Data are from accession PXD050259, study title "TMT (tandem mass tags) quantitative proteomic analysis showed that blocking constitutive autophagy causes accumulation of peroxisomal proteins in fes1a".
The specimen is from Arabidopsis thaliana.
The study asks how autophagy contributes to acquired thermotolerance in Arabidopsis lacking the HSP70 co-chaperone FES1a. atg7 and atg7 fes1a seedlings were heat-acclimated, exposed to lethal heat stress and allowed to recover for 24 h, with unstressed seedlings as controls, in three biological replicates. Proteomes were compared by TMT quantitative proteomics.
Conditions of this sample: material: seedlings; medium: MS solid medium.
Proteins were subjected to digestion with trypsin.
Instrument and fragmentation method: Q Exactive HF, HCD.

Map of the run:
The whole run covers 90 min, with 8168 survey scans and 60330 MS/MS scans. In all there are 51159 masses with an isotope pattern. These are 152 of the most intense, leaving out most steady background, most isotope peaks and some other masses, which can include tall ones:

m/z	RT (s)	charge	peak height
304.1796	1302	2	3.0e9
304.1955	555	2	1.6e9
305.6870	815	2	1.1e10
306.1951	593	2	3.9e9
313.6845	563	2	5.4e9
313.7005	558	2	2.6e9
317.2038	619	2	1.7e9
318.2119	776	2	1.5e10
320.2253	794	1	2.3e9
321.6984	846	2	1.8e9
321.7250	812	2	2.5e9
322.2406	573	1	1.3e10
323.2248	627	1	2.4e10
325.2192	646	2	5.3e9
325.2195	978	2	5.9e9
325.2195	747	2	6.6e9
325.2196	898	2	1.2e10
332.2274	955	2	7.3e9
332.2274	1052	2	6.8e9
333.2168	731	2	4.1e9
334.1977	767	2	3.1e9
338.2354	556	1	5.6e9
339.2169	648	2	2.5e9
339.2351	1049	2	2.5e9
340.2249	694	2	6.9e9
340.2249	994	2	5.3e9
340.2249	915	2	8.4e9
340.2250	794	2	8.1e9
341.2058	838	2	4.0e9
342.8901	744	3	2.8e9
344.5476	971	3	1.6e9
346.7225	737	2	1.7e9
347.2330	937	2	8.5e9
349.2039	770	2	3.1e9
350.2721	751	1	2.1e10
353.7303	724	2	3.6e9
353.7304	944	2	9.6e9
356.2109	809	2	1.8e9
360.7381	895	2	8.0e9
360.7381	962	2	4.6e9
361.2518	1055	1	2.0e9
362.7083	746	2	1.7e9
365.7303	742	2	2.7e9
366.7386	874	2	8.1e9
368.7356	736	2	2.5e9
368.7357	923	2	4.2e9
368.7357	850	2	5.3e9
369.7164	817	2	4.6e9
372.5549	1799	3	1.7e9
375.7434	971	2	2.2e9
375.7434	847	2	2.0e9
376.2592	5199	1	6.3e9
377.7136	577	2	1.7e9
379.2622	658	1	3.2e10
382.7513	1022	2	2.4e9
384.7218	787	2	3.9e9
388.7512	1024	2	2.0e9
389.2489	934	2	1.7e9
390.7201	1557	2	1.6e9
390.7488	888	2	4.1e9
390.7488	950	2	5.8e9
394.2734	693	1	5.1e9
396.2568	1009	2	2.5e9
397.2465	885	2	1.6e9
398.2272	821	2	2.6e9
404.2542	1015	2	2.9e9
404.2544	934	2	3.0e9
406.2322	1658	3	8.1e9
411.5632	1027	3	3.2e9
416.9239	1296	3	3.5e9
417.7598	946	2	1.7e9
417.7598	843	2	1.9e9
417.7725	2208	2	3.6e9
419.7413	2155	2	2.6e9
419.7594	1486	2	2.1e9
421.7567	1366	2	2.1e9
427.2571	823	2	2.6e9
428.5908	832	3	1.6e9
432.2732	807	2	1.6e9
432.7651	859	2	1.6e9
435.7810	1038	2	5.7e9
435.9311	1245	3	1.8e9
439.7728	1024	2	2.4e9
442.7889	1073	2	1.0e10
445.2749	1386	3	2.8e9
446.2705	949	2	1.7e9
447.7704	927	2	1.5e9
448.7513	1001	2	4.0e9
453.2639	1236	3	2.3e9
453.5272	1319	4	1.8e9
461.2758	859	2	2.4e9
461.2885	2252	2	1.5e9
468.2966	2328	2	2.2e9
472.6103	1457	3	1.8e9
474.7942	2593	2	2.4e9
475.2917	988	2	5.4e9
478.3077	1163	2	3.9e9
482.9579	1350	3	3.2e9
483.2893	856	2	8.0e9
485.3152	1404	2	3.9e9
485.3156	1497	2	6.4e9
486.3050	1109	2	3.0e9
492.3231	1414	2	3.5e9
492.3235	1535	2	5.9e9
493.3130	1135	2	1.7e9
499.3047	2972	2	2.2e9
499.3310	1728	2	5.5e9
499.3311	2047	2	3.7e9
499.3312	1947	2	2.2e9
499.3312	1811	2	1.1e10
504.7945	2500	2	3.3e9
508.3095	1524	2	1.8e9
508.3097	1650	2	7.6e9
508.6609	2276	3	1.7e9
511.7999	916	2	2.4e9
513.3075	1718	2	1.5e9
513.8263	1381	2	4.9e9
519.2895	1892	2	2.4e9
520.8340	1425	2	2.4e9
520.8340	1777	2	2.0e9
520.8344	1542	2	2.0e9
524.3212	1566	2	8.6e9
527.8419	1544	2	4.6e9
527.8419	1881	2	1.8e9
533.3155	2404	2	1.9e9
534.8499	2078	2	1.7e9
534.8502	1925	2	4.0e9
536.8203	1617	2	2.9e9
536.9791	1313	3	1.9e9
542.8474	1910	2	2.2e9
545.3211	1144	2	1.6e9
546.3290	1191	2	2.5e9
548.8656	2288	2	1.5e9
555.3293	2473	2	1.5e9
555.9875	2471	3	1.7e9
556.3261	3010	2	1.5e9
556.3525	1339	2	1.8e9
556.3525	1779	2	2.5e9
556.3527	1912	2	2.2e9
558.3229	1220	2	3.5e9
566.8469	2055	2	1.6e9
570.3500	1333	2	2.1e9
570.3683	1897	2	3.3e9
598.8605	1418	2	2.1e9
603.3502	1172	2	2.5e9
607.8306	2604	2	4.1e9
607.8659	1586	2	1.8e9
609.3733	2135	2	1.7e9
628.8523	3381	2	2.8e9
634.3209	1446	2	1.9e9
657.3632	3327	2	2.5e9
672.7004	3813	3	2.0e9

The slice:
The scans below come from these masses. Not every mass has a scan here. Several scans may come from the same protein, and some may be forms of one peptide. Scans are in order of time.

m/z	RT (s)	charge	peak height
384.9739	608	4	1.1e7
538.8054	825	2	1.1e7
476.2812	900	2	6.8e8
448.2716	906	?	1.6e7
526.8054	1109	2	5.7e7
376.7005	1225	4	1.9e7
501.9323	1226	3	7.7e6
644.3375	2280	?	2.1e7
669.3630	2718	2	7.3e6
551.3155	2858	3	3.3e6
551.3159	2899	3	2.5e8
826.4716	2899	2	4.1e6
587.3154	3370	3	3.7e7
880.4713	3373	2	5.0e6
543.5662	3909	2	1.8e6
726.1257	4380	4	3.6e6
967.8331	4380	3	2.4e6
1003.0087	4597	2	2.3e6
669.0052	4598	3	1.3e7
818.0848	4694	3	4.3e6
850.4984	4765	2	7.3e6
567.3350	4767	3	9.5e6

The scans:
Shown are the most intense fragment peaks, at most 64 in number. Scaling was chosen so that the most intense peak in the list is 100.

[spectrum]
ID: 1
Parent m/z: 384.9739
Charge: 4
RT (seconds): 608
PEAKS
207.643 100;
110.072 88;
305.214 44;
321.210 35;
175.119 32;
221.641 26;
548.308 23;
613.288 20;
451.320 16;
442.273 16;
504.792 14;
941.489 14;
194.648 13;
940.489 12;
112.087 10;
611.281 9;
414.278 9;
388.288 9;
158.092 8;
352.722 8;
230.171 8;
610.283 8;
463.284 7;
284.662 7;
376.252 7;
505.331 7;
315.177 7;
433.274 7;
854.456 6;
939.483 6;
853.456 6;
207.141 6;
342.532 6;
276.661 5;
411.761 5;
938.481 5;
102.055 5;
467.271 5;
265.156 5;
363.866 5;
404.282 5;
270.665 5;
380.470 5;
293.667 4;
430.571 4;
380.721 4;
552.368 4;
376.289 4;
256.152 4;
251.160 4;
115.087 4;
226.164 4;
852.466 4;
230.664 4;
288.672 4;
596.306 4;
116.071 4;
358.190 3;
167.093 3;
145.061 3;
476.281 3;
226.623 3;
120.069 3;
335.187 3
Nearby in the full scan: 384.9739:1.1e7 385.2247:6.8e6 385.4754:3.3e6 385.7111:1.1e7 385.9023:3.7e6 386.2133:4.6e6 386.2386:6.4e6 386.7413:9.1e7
Explained peaks: E immonium = 102.06; H immonium = 110.07; R-NH3 immonium = 112.09; y1-NH3 = 158.09; y1 = 175.12; b1^2 = 221.64; b2-H2O^2 = 256.15; b2^2 = 265.16; b3-H2O^2 = 284.66; b3^2 = 293.67; cleaved tag = 305.21; b4^2 = 358.19; precursor-H2O^4 = 380.47; precursor-NH3^4 = 380.72; y4^2 = 411.76; a1 = 414.28; b1 = 442.27; y5-H2O^2 = 467.27; y5^2 = 476.28; y6^2 = 504.79; y7^2 = 548.31
Likeliest peptide: [TMTpro]-HSGEQSK[TMTpro]R - firm
Source protein: Rho-N domain-containing protein 1, chloroplastic (RHON1, Q94K75)

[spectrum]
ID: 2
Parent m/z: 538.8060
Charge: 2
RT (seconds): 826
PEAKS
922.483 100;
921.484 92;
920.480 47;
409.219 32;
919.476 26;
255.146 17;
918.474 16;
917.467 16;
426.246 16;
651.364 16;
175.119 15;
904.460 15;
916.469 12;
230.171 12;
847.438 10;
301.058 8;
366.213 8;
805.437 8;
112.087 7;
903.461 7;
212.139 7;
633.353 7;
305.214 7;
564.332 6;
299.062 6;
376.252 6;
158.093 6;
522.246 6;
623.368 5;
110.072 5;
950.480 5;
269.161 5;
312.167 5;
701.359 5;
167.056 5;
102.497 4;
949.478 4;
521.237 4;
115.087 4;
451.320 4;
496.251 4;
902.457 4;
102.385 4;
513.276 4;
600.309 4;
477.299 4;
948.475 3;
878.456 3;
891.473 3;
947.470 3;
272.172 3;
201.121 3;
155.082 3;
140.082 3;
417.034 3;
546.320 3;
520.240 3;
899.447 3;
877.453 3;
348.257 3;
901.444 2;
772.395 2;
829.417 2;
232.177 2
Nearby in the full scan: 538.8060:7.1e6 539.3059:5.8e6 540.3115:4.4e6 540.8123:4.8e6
Explained peaks: R-NH3 immonium = 112.09; y1-NH3 = 158.09; y1 = 175.12; y2-NH3 = 255.15; y2 = 272.17; cleaved tag = 305.21; y3-NH3 = 312.17; a1 = 348.26; b1 = 376.25; y4-NH3 = 409.22; y4 = 426.25; b2 = 477.30; y5-NH3 = 496.25; y5 = 513.28; b3-H2O = 546.32; b3 = 564.33; y6 = 600.31; a4 = 623.37; b4-H2O = 633.35; b4 = 651.36; y7 = 701.36; b6 = 805.44
Likeliest peptide: [TMTpro]-ATSSPGPR - firm
Source protein: Rho-N domain-containing protein 1, chloroplastic (RHON1, Q94K75)

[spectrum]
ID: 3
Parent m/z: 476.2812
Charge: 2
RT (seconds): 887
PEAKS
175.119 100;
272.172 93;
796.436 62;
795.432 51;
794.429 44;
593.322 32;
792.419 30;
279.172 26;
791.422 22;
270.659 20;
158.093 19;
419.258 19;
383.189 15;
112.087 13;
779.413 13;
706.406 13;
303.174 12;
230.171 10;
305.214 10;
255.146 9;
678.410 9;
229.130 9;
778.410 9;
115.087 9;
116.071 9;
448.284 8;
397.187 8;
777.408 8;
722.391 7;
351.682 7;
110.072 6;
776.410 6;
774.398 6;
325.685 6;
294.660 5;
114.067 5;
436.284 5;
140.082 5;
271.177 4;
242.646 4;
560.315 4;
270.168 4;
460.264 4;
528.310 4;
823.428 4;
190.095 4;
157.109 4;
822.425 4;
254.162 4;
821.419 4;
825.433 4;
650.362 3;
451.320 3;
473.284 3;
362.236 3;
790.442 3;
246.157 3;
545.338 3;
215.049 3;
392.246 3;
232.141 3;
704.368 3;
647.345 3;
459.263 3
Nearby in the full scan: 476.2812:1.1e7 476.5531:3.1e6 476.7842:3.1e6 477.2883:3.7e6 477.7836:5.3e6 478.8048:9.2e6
Explained peaks: R-NH3 immonium = 112.09; y1-H2O = 157.11; y1-NH3 = 158.09; y1 = 175.12; y2-NH3 = 229.13; y2 = 246.16; cleaved tag = 305.21; b1 = 392.25; y5 = 473.28; y6 = 560.32; b4 = 593.32; a5 = 678.41; b5 = 706.41
Likeliest peptide: [TMTpro]-SSGGIAR - firm
Source protein: Small ribosomal subunit protein eS19z (RPS19A, Q9SGA6) (or a close relative)

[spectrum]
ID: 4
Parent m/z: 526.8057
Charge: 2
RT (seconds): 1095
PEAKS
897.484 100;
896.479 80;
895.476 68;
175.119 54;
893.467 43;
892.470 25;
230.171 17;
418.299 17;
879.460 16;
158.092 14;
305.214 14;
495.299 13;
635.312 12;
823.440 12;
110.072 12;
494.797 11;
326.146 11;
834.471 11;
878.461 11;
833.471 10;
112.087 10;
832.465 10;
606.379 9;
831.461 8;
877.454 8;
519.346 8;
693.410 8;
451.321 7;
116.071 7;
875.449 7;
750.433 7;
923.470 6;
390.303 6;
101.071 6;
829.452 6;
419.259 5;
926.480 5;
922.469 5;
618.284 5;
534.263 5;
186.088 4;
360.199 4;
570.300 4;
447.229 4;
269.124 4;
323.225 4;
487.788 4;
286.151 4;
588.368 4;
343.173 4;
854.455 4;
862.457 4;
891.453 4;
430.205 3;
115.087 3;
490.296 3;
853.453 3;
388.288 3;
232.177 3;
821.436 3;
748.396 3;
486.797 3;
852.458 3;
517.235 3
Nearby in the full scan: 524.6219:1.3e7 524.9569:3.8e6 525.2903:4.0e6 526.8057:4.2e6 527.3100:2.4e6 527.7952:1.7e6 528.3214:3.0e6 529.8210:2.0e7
Explained peaks: Q immonium = 101.07; R-NH3 immonium = 112.09; y1-NH3 = 158.09; y1 = 175.12; y2-NH3 = 286.15; cleaved tag = 305.21; y3-NH3 = 343.17; y3 = 360.20; a1 = 390.30; b1 = 418.30; y4-NH3 = 430.21; y4 = 447.23; y5-NH3 = 517.24; b2 = 519.35; y5 = 534.26; b3-H2O = 588.37; b3 = 606.38; y6-NH3 = 618.28; y6 = 635.31; b4 = 693.41; b5 = 750.43
Likeliest peptide: [TMTpro]-ITSSGQR - firm
Source protein: Small ribosomal subunit protein eS19z (RPS19A, Q9SGA6) (or a close relative)

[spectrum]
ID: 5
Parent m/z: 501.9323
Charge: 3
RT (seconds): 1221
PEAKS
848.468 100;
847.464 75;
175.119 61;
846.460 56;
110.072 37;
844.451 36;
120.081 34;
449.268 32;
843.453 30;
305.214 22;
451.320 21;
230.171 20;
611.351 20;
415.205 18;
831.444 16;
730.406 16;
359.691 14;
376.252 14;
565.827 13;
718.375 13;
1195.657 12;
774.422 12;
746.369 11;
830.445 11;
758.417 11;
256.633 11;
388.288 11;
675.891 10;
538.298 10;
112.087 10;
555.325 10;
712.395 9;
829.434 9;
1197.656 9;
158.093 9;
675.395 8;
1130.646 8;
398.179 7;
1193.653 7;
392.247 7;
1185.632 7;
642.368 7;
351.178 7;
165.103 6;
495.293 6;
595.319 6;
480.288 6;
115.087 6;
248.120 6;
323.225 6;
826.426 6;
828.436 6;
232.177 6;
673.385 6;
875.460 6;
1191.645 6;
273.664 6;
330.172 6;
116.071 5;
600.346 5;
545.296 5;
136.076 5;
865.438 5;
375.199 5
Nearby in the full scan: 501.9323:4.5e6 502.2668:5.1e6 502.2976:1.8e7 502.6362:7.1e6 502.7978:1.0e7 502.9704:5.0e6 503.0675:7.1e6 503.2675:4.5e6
Explained peaks: H immonium = 110.07; R-NH3 immonium = 112.09; F immonium = 120.08; b5-NH3^2 = 248.12; b5^2 = 256.63; cleaved tag = 305.21; b4-NH3 = 398.18; b4 = 415.21; y1 = 451.32; y6^2 = 545.30; y2 = 611.35; a7 = 718.38; b7 = 746.37; y3 = 758.42
Likeliest peptide: NGSRPPHFC[Carbamidomethyl]K[TMTpro] - fair
Source protein: Small ribosomal subunit protein eS19z (RPS19A, Q9SGA6) (or a close relative), if the peptide is right

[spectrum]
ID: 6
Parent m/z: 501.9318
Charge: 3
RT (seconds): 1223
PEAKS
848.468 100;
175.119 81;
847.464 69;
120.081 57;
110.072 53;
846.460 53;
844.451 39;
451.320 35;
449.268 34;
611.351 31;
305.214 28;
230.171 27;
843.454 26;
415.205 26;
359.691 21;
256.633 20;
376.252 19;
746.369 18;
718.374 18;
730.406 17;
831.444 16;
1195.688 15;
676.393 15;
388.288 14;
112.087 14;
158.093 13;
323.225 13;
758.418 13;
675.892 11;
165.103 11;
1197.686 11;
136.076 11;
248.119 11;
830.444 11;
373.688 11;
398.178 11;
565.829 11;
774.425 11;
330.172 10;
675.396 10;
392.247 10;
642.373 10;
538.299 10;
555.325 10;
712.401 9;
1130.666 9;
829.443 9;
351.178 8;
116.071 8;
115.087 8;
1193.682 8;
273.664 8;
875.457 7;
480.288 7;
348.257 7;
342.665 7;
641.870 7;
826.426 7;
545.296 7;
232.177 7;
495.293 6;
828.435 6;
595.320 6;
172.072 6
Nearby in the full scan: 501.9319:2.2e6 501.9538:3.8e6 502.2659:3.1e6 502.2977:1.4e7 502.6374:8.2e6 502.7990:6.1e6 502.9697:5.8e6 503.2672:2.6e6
Explained peaks: H immonium = 110.07; R-NH3 immonium = 112.09; F immonium = 120.08; b2 = 172.07; b5-NH3^2 = 248.12; b5^2 = 256.63; cleaved tag = 305.21; b7^2 = 373.69; b4-NH3 = 398.18; b4 = 415.21; y1 = 451.32; y6^2 = 545.30; y2 = 611.35; a7 = 718.37; b7 = 746.37; y3 = 758.42
Likeliest peptide: NGSRPPHFC[Carbamidomethyl]K[TMTpro] - firm
Source protein: Small ribosomal subunit protein eS19z (RPS19A, Q9SGA6) (or a close relative)

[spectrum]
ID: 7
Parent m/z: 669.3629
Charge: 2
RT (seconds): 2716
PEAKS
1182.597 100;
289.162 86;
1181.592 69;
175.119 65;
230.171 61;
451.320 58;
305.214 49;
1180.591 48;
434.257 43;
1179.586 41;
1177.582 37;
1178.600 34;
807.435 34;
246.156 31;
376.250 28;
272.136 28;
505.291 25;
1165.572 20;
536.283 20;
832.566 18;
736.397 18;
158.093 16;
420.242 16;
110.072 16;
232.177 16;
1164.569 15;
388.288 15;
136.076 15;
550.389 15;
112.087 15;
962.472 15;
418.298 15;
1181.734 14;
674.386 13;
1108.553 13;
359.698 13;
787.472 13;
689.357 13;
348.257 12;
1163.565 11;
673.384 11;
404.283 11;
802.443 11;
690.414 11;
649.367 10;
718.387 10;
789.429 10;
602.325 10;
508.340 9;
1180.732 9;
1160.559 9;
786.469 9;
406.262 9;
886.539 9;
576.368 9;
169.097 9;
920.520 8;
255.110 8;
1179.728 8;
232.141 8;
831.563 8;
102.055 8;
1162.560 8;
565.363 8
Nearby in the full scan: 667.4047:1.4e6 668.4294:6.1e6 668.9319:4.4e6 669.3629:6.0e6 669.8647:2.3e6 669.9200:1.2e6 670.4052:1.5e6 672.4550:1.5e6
Explained peaks: E immonium = 102.06; R-NH3 immonium = 112.09; y1-NH3 = 158.09; y1 = 175.12; y2-NH3 = 272.14; y2 = 289.16; cleaved tag = 305.21; a1 = 348.26; b1 = 376.25; b2 = 536.28; y5 = 602.33; b3 = 649.37; y6 = 689.36; b4-H2O = 718.39; b4 = 736.40; b5-H2O = 789.43; y7 = 802.44; b5 = 807.44; b6 = 920.52; y8 = 962.47
Likeliest peptide: [TMTpro]-AC[Carbamidomethyl]LSAIENR - firm
Source protein: F20D22.10 protein (F20D22.10, O64494)

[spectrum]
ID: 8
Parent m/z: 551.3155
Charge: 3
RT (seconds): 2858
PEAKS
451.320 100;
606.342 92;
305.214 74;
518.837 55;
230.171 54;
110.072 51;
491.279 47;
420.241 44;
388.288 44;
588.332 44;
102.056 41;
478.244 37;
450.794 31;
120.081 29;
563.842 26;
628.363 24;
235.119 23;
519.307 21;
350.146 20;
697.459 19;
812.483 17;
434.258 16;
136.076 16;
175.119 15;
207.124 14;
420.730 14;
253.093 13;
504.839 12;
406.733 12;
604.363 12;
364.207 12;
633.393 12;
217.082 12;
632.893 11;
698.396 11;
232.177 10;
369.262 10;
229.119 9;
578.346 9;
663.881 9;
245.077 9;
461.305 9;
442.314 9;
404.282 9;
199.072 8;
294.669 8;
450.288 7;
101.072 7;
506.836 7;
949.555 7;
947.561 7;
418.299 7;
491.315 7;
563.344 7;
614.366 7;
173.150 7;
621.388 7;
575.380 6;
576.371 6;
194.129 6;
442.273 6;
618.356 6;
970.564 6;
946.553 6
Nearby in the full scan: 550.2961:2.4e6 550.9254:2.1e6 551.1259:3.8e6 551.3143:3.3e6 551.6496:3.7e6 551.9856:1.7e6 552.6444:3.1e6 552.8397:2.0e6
Explained peaks: H immonium = 110.07; F immonium = 120.08; cleaved tag = 305.21; int PHD = 350.15; b1 = 420.24; b5^2 = 420.73; y1 = 451.32; b6^2 = 478.24; a2 = 491.32; b2 = 519.31; a3 = 578.35; b3-H2O = 588.33; b3 = 606.34; y3 = 697.46; y4 = 812.48
Likeliest peptide: [TMTpro]-DVSPHDFVK[TMTpro] - firm
Source protein: Small ribosomal subunit protein eS19z (RPS19A, Q9SGA6) (or a close relative)

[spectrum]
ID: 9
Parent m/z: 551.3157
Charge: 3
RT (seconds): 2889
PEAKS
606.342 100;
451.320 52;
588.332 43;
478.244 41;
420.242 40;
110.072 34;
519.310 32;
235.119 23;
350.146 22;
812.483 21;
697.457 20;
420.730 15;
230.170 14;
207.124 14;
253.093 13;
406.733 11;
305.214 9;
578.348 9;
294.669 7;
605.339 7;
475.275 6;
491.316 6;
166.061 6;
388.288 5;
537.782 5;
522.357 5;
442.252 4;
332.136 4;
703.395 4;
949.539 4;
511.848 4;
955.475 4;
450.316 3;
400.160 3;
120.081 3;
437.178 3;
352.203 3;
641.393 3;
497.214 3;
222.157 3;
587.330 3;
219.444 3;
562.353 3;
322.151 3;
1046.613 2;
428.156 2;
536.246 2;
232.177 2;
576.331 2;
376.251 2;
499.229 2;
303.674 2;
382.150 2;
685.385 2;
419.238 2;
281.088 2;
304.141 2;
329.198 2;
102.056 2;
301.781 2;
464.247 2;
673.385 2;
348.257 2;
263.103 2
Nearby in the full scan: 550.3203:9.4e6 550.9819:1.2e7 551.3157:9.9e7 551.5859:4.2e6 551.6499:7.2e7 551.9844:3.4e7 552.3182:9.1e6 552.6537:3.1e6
The same precursor as scan 8. The peaks in common include scan 8's b1, b2, b3, b5^2, b6^2, y1, y3 and y4.
Explained peaks: H immonium = 110.07; F immonium = 120.08; int PH-CO = 207.12; int PH = 235.12; int HD = 253.09; int DF = 263.10; int SPH-H2O = 304.14; cleaved tag = 305.21; int SPH = 322.15; int PHD = 350.15; int HDF = 400.16; b1 = 420.24; b5^2 = 420.73; int SPHD = 437.18; y1 = 451.32; y5^2 = 475.28; b6^2 = 478.24; a2 = 491.32; int PHDF = 497.21; int HDFV = 499.23; b2 = 519.31; a3 = 578.35; b3-H2O = 588.33; b3 = 606.34; b4-H2O = 685.39; y3 = 697.46; b4 = 703.40; y4 = 812.48; y5 = 949.54; b6 = 955.48
Likeliest peptide: [TMTpro]-DVSPHDFVK[TMTpro] - firm
Source protein: Small ribosomal subunit protein eS19z (RPS19A, Q9SGA6) (or a close relative)

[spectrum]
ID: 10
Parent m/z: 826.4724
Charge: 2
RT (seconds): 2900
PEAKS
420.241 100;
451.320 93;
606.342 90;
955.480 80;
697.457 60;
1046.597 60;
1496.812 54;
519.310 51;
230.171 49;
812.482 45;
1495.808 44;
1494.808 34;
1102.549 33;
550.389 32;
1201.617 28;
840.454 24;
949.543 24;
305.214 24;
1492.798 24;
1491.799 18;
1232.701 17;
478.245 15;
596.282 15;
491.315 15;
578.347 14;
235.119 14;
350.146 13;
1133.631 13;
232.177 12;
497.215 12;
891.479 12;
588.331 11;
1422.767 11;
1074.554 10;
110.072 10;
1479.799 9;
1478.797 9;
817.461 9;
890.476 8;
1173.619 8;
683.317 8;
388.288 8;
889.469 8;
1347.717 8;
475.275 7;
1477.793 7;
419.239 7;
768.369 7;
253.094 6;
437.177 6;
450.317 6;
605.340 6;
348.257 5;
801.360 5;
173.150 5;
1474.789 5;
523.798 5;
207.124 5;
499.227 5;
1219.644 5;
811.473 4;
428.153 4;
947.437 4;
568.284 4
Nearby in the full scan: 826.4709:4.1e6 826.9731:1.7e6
The same neutral mass as scan 9, at another charge and at about the same time. The peaks in common include that scan's b3, b6, b6^2, y1, y3, y4, y5 and y5^2.
Explained peaks: H immonium = 110.07; int PH-CO = 207.12; int PH = 235.12; int HD = 253.09; cleaved tag = 305.21; int PHD = 350.15; b1 = 420.24; int SPHD = 437.18; y1 = 451.32; y5^2 = 475.28; b6^2 = 478.25; a2 = 491.32; int PHDF = 497.22; int HDFV = 499.23; b2 = 519.31; y6^2 = 523.80; y2 = 550.39; a3 = 578.35; b3-H2O = 588.33; int PHDFV = 596.28; b3 = 606.34; y3 = 697.46; y4 = 812.48; precursor-H2O^2 = 817.46; b5 = 840.45; y5 = 949.54; b6 = 955.48; y6 = 1046.60; a7 = 1074.55; b7 = 1102.55; y7 = 1133.63; a8 = 1173.62; b8 = 1201.62; y8 = 1232.70
Likeliest peptide: [TMTpro]-DVSPHDFVK[TMTpro] - firm
Source protein: Small ribosomal subunit protein eS19z (RPS19A, Q9SGA6) (or a close relative)

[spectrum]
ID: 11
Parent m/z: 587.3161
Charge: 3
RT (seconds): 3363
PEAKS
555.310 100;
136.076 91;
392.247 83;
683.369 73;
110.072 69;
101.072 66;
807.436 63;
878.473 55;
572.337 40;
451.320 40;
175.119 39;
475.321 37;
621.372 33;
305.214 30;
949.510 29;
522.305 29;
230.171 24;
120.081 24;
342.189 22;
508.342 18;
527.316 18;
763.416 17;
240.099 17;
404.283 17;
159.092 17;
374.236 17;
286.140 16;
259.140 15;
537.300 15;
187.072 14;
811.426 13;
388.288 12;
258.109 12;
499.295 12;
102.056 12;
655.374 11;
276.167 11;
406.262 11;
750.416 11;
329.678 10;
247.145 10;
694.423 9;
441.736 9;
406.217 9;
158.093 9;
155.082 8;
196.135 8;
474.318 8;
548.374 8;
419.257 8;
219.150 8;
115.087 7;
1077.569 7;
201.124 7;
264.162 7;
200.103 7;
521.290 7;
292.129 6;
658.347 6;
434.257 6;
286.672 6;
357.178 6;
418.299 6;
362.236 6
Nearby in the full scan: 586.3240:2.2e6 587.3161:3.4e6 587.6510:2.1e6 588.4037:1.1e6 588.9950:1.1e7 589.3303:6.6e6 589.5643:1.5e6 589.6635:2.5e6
Explained peaks: Q immonium = 101.07; E immonium = 102.06; F immonium = 120.08; Y immonium = 136.08; y1-NH3 = 158.09; y1 = 175.12; int GE = 187.07; int QA = 200.10; int VT = 201.12; int VF-CO = 219.15; int AGE-H2O = 240.10; int VF = 247.15; int AGE = 258.11; y2-NH3 = 259.14; y2 = 276.17; int GEV = 286.14; int YQ = 292.13; cleaved tag = 305.21; int AGEV = 357.18; b1 = 392.25; y4 = 522.31; a2 = 527.32; b2-H2O = 537.30; b2 = 555.31; y5 = 621.37; a3 = 655.37; b3 = 683.37; y6 = 750.42; y7 = 807.44; b4 = 811.43; y8 = 878.47; y9 = 949.51; y10 = 1077.57
Likeliest peptide: [TMTpro]-SYQQAAGEVFVTR - firm
Source protein: Delta-1-pyrroline-5-carboxylate dehydrogenase 12A1, mitochondrial (ALDH12A1, Q8VZC3)

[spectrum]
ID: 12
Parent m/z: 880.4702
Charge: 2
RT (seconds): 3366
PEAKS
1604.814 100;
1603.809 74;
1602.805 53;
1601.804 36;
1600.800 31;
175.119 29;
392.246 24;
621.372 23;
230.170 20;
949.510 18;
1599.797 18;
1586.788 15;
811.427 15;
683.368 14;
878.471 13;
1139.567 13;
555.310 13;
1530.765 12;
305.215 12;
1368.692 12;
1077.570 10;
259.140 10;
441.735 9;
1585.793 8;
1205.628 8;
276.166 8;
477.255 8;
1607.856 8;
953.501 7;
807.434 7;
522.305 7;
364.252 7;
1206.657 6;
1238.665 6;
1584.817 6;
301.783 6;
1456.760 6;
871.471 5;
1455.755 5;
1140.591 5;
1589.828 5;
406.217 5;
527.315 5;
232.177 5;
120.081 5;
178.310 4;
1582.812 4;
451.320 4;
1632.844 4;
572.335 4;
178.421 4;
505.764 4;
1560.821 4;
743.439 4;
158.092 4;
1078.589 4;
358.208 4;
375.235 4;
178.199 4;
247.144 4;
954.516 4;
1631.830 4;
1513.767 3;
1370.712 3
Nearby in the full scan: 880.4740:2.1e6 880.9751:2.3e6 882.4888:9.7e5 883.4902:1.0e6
Same neutral mass as scan 11, in a different charge state and at about the same time. The peaks in common include scan 11's y1, y2, y4, y5, y7, y8, y9 and y10.
Explained peaks: F immonium = 120.08; y1-NH3 = 158.09; y1 = 175.12; y2-NH3 = 259.14; y2 = 276.17; cleaved tag = 305.22; y3-NH3 = 358.21; a1 = 364.25; y3 = 375.24; b1 = 392.25; y4 = 522.31; a2 = 527.32; b2 = 555.31; y5 = 621.37; b3 = 683.37; y7 = 807.43; b4 = 811.43; precursor-H2O^2 = 871.47; y8 = 878.47; y9 = 949.51; b6 = 953.50; y10 = 1077.57; b8 = 1139.57; y11 = 1205.63; y12 = 1368.69
Likeliest peptide: [TMTpro]-SYQQAAGEVFVTR - firm
Source protein: Delta-1-pyrroline-5-carboxylate dehydrogenase 12A1, mitochondrial (ALDH12A1, Q8VZC3)

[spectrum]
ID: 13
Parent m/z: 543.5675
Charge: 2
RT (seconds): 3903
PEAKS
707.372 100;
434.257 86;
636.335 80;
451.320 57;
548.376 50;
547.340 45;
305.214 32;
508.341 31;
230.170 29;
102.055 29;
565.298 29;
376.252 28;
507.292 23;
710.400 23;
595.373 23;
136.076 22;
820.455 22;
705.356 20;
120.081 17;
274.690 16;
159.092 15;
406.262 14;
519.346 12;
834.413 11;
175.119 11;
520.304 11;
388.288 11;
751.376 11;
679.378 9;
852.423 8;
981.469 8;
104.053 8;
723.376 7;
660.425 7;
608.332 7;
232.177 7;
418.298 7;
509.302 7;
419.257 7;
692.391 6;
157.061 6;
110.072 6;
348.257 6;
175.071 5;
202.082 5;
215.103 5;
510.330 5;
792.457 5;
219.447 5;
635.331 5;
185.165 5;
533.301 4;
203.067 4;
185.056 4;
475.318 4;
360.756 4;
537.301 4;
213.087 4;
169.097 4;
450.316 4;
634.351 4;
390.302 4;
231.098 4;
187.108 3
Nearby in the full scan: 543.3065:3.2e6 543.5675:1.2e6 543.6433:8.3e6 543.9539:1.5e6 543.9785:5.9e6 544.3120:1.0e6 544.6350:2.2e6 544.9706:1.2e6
Explained peaks: no ion series assigned
Likeliest peptide: no reliable match
Some peaks fit a peptide that may have been co-isolated: [TMTpro]-AMEALVDSGK[TMTpro] [z=3] - y1 = 451.32; b2 = 507.29; y2 = 508.34; y3 = 595.37; b3 = 636.34; b4 = 707.37; y4 = 710.40; b5 = 820.46

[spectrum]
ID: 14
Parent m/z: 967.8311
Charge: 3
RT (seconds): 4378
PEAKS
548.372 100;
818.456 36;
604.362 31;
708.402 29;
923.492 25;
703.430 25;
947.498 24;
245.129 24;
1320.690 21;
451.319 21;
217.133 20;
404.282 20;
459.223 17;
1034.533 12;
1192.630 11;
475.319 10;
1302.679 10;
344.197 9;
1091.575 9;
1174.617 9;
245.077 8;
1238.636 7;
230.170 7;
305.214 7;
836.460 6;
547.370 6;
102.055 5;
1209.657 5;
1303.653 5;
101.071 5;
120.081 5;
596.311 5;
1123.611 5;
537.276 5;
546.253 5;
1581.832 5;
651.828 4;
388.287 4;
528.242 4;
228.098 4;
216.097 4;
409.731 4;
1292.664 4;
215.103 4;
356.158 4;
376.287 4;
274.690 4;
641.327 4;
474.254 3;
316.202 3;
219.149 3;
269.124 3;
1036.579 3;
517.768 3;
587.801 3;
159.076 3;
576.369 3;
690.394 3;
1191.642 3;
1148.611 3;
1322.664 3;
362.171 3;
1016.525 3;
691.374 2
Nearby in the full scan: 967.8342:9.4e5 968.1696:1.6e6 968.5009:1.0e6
Explained peaks: Q immonium = 101.07; E immonium = 102.06; F immonium = 120.08; int GT = 159.08; int VD = 215.10; int SQ = 216.10; int PF-CO = 217.13; int DE = 245.08; int PF = 245.13; y2^2 = 274.69; cleaved tag = 305.21; int PFV = 344.20; int FVD = 362.17; a1 = 376.29; b1 = 404.28; y1 = 451.32; int PFVD = 459.22; b2 = 475.32; int PFVDS = 546.25; y2 = 548.37; a3 = 576.37; b3 = 604.36; y3-H2O = 690.39; y3-NH3 = 691.37; b4 = 703.43; y3 = 708.40; b5 = 818.46; y4 = 836.46; y5 = 923.49; b6 = 947.50; b7-H2O = 1016.53; b7 = 1034.53; y6 = 1036.58; y7 = 1123.61; y8 = 1238.64; y11 = 1581.83
Likeliest peptide: [TMTpro]-VAEVDESGTQPFVDSLSQC[Carbamidomethyl]PK[TMTpro] - firm
Source protein: Delta-1-pyrroline-5-carboxylate dehydrogenase 12A1, mitochondrial (ALDH12A1, Q8VZC3)

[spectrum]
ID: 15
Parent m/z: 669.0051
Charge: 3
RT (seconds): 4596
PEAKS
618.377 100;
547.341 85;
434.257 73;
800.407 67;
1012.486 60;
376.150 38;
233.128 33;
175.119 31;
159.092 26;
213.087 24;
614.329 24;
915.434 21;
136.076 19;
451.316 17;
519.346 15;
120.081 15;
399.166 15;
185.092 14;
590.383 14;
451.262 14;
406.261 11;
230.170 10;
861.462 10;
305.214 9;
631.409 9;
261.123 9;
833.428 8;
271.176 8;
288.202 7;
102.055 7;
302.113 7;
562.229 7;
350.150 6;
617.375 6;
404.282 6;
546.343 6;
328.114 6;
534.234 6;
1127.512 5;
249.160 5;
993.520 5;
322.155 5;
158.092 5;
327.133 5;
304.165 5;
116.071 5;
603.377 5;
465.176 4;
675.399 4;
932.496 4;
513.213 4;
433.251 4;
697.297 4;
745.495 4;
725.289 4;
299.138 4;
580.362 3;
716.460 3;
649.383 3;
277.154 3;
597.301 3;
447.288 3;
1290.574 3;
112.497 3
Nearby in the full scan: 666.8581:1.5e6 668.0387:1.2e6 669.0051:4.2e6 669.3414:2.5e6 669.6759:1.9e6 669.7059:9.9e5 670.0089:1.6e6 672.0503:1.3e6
Explained peaks: E immonium = 102.06; Y immonium = 136.08; y1-NH3 = 158.09; W immonium = 159.09; y1 = 175.12; int DP-CO = 185.09; int DP = 213.09; int PY-CO = 233.13; int YI-CO = 249.16; int PY = 261.12; y2-NH3 = 271.18; int YI = 277.15; y2 = 288.20; int YY-CO = 299.14; int DW = 302.11; cleaved tag = 305.21; int WY-CO = 322.16; int YY = 327.13; int DPD = 328.11; int WY = 350.15; int PYD = 376.15; int PDW = 399.17; a1 = 406.26; b1 = 434.26; y3 = 451.26; int DWY = 465.18; int WYY = 513.21; a2 = 519.35; b2 = 547.34; int PDWY = 562.23; a3 = 590.38; y4-NH3 = 597.30; y4 = 614.33; b3 = 618.38; int PDWYY = 725.29; y5 = 800.41; y6 = 915.43; b6 = 993.52; y7 = 1012.49; y8 = 1127.51; y9 = 1290.57
Likeliest peptide: [TMTpro]-ELAPYDPDWYYIR - firm
Source protein: Small ribosomal subunit protein eS19z (RPS19A, Q9SGA6) (or a close relative)

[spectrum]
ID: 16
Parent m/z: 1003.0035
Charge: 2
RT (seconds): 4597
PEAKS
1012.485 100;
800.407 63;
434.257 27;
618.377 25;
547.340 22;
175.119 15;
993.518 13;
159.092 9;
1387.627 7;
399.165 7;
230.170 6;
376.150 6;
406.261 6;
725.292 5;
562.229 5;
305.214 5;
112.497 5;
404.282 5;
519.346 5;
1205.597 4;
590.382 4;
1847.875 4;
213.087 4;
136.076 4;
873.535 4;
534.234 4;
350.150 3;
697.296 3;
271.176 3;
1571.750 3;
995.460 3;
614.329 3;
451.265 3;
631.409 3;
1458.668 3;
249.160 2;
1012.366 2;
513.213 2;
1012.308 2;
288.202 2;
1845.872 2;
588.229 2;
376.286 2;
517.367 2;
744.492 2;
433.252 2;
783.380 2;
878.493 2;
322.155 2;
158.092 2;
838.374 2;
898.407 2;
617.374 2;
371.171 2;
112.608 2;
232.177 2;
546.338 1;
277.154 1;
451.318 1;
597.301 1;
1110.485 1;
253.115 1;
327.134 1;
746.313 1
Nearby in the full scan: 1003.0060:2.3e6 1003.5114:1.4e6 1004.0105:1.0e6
Same neutral mass as scan 15, in a different charge state and at about the same time. Recurring here: scan 15's b3, b6, y1, y2, y3, y4, y5 and y7.
Explained peaks: Y immonium = 136.08; y1-NH3 = 158.09; W immonium = 159.09; y1 = 175.12; int DP = 213.09; int YI-CO = 249.16; y2-NH3 = 271.18; int YI = 277.15; y2 = 288.20; cleaved tag = 305.21; int WY-CO = 322.16; int YY = 327.13; int WY = 350.15; int PYD = 376.15; int PDW = 399.17; a1 = 406.26; y3-H2O = 433.25; b1 = 434.26; y3 = 451.27; int WYY = 513.21; a2 = 519.35; b2 = 547.34; int PDWY = 562.23; int PYDPD = 588.23; a3 = 590.38; y4-NH3 = 597.30; y4 = 614.33; b3 = 618.38; int PDWYY = 725.29; y5-NH3 = 783.38; y5 = 800.41; int PDWYYI = 838.37; b5 = 878.49; y6-NH3 = 898.41; b6 = 993.52; y7-NH3 = 995.46; y7 = 1012.49; y8-NH3 = 1110.49; b8 = 1205.60; y10 = 1387.63; y11 = 1458.67; y12 = 1571.75
Likeliest peptide: [TMTpro]-ELAPYDPDWYYIR - firm
Source protein: Small ribosomal subunit protein eS19z (RPS19A, Q9SGA6) (or a close relative)

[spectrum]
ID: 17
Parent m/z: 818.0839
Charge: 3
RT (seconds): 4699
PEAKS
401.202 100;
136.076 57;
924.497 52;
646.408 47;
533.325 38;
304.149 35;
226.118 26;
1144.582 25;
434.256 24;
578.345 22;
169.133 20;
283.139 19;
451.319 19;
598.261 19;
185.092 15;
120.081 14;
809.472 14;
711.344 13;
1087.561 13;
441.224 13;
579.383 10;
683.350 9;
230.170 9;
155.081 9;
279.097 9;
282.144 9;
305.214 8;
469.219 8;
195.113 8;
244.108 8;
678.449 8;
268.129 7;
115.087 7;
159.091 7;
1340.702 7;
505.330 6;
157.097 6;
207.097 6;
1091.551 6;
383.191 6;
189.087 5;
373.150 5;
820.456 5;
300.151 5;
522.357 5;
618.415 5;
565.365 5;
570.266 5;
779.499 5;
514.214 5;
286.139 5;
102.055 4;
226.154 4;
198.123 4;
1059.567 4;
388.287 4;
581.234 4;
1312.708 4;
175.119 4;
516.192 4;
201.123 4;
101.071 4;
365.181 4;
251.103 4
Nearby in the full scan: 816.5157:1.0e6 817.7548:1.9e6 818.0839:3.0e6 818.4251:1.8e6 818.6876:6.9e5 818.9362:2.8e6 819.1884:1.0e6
Explained peaks: Q immonium = 101.07; y1-H2O = 102.06; Y immonium = 136.08; int GP = 155.08; int PS-CO = 157.10; W immonium = 159.09; int PS = 185.09; y2-H2O = 189.09; int PP = 195.11; int PQ-CO = 198.12; y2 = 207.10; int PQ = 226.12; int GW = 244.11; int YD-CO = 251.10; int YD = 279.10; int PPS = 282.14; int PQG = 283.14; y3-H2O = 286.14; y3 = 304.15; cleaved tag = 305.21; int GWE = 373.15; y4-H2O = 383.19; y4 = 401.20; b1 = 434.26; int PQGW = 469.22; a2 = 505.33; b2 = 533.33; int PQGWE = 598.26; a3 = 618.42; b3 = 646.41; int PQGWEL = 711.34; b4 = 809.47; b5 = 924.50; a6 = 1059.57; b6 = 1087.56; b7 = 1144.58; a9 = 1312.71; b9 = 1340.70
Likeliest peptide: [TMTpro]-EVIYDYGPVPQGWELPPST as its M+1 isotope - good
Source protein: Delta-1-pyrroline-5-carboxylate dehydrogenase 12A1, mitochondrial (ALDH12A1, Q8VZC3)

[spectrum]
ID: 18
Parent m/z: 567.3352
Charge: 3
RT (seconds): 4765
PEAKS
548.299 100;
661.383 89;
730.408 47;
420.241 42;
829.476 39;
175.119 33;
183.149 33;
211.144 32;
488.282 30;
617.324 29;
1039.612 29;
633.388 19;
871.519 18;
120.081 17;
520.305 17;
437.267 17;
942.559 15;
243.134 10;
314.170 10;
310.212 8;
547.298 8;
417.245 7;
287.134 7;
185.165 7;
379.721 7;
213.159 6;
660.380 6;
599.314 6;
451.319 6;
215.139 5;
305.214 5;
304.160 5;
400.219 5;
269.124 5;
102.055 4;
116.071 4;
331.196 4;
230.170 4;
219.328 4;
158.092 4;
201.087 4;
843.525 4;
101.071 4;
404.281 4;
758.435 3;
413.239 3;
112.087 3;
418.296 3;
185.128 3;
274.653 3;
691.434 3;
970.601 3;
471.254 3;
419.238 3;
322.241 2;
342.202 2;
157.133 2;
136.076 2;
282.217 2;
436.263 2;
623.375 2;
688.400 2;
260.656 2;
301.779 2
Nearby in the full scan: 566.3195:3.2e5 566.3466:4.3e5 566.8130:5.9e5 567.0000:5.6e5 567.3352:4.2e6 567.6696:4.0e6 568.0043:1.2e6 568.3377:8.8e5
Explained peaks: Q immonium = 101.07; E immonium = 102.06; R-NH3 immonium = 112.09; int AL-CO = 157.13; y1-NH3 = 158.09; y1 = 175.12; int LP-CO = 183.15; int AL = 185.13; int LV-CO = 185.17; int EA = 201.09; int LP = 211.14; int LV = 213.16; int LE-CO = 215.14; int LE = 243.13; y2-NH3 = 287.13; y2 = 304.16; cleaved tag = 305.21; int PLV = 310.21; int LEA = 314.17; int VLE = 342.20; y3-NH3 = 400.22; int VLEA = 413.24; y3 = 417.25; b1 = 420.24; y4-NH3 = 471.25; y4 = 488.28; y9^2 = 520.31; b2 = 548.30; y5-H2O = 599.31; y5 = 617.32; int PLVLEA = 623.38; a3 = 633.39; b3 = 661.38; y6 = 730.41; b4 = 758.44; y7 = 829.48; a5 = 843.53; b5 = 871.52; y8 = 942.56; y9 = 1039.61
Likeliest peptide: [TMTpro]-DQLPLVLEALER - firm
Source protein: Delta-1-pyrroline-5-carboxylate dehydrogenase 12A1, mitochondrial (ALDH12A1, Q8VZC3)

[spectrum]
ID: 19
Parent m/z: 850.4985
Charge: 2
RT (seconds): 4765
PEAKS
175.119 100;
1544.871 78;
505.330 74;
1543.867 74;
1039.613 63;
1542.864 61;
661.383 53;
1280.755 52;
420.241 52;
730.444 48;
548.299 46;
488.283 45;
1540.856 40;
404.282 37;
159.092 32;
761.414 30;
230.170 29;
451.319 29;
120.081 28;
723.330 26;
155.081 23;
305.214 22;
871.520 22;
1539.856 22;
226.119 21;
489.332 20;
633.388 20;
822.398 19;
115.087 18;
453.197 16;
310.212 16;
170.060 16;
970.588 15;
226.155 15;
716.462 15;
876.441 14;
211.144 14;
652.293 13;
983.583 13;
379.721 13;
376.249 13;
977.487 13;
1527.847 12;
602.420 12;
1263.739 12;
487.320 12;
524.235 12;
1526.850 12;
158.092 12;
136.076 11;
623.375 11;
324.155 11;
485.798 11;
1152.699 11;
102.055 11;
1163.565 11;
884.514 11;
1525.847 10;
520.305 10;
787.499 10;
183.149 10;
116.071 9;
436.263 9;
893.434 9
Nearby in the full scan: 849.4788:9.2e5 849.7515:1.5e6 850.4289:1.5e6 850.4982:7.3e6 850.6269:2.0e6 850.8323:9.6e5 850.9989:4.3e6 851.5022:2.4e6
Same neutral mass as scan 18, at another charge and at about the same time. The peaks in common include that scan's b1, b2, b3, b5, y1, y4, y9 and y9^2.
Explained peaks: E immonium = 102.06; y1-NH3 = 158.09; y1 = 175.12; cleaved tag = 305.21; int PLV = 310.21; b1 = 420.24; y4 = 488.28; y9^2 = 520.31; b2 = 548.30; int PLVLEA = 623.38; a3 = 633.39; b3 = 661.38; b5 = 871.52; b6 = 970.59; y9 = 1039.61; y10 = 1152.70; y11-NH3 = 1263.74; y11 = 1280.76
Likeliest peptide: [TMTpro]-DQLPLVLEALER - firm
Source protein: Delta-1-pyrroline-5-carboxylate dehydrogenase 12A1, mitochondrial (ALDH12A1, Q8VZC3)

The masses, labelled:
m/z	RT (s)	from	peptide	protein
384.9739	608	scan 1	[TMTpro]-HSGEQSK[TMTpro]R	RHON1
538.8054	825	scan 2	[TMTpro]-ATSSPGPR	RHON1
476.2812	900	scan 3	[TMTpro]-SSGGIAR	RPS19A (or a close relative)
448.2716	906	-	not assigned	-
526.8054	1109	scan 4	[TMTpro]-ITSSGQR	RPS19A (or a close relative)
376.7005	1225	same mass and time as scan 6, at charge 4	NGSRPPHFC[Carbamidomethyl]K[TMTpro]	RPS19A (or a close relative)
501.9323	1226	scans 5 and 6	NGSRPPHFC[Carbamidomethyl]K[TMTpro]	RPS19A (or a close relative)
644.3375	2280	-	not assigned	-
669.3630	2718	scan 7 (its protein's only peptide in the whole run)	[TMTpro]-AC[Carbamidomethyl]LSAIENR	F20D22.10 (rests on one peptide)
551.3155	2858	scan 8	[TMTpro]-DVSPHDFVK[TMTpro]	RPS19A (or a close relative)
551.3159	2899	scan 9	[TMTpro]-DVSPHDFVK[TMTpro]	RPS19A (or a close relative)
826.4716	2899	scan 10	[TMTpro]-DVSPHDFVK[TMTpro]	RPS19A (or a close relative)
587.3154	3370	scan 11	[TMTpro]-SYQQAAGEVFVTR	ALDH12A1
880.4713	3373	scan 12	[TMTpro]-SYQQAAGEVFVTR	ALDH12A1
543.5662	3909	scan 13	not assigned	-
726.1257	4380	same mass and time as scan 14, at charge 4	[TMTpro]-VAEVDESGTQPFVDSLSQC[Carbamidomethyl]PK[TMTpro]	ALDH12A1
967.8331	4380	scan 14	[TMTpro]-VAEVDESGTQPFVDSLSQC[Carbamidomethyl]PK[TMTpro]	ALDH12A1
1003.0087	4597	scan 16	[TMTpro]-ELAPYDPDWYYIR	RPS19A (or a close relative)
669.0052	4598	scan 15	[TMTpro]-ELAPYDPDWYYIR	RPS19A (or a close relative)
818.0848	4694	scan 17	[TMTpro]-EVIYDYGPVPQGWELPPST as its M+1 isotope	ALDH12A1
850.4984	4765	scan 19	[TMTpro]-DQLPLVLEALER	ALDH12A1
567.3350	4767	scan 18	[TMTpro]-DQLPLVLEALER	ALDH12A1

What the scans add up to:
- Scans 1 and 2: 2 peptides of Rho-N domain-containing protein 1, chloroplastic (RHON1, Q94K75). These scans cover residues 122-129 and 181-188 of its 401 residues.
- Scans 3, 4, 6, 8, 9, 10, 15 and 16: 5 peptides of Small ribosomal subunit protein eS19z (RPS19A, Q9SGA6). These scans cover residues 9-17, 45-57, 86-102 and 124-130 of its 143 residues. Each could also come from a close relative. Scan 5 may belong here too.
- Scans 11, 12, 14, 17, 18 and 19: 4 peptides of Delta-1-pyrroline-5-carboxylate dehydrogenase 12A1, mitochondrial (ALDH12A1, Q8VZC3). These scans cover residues 82-102, 149-161, 455-466 and 538-556 of its 556 residues.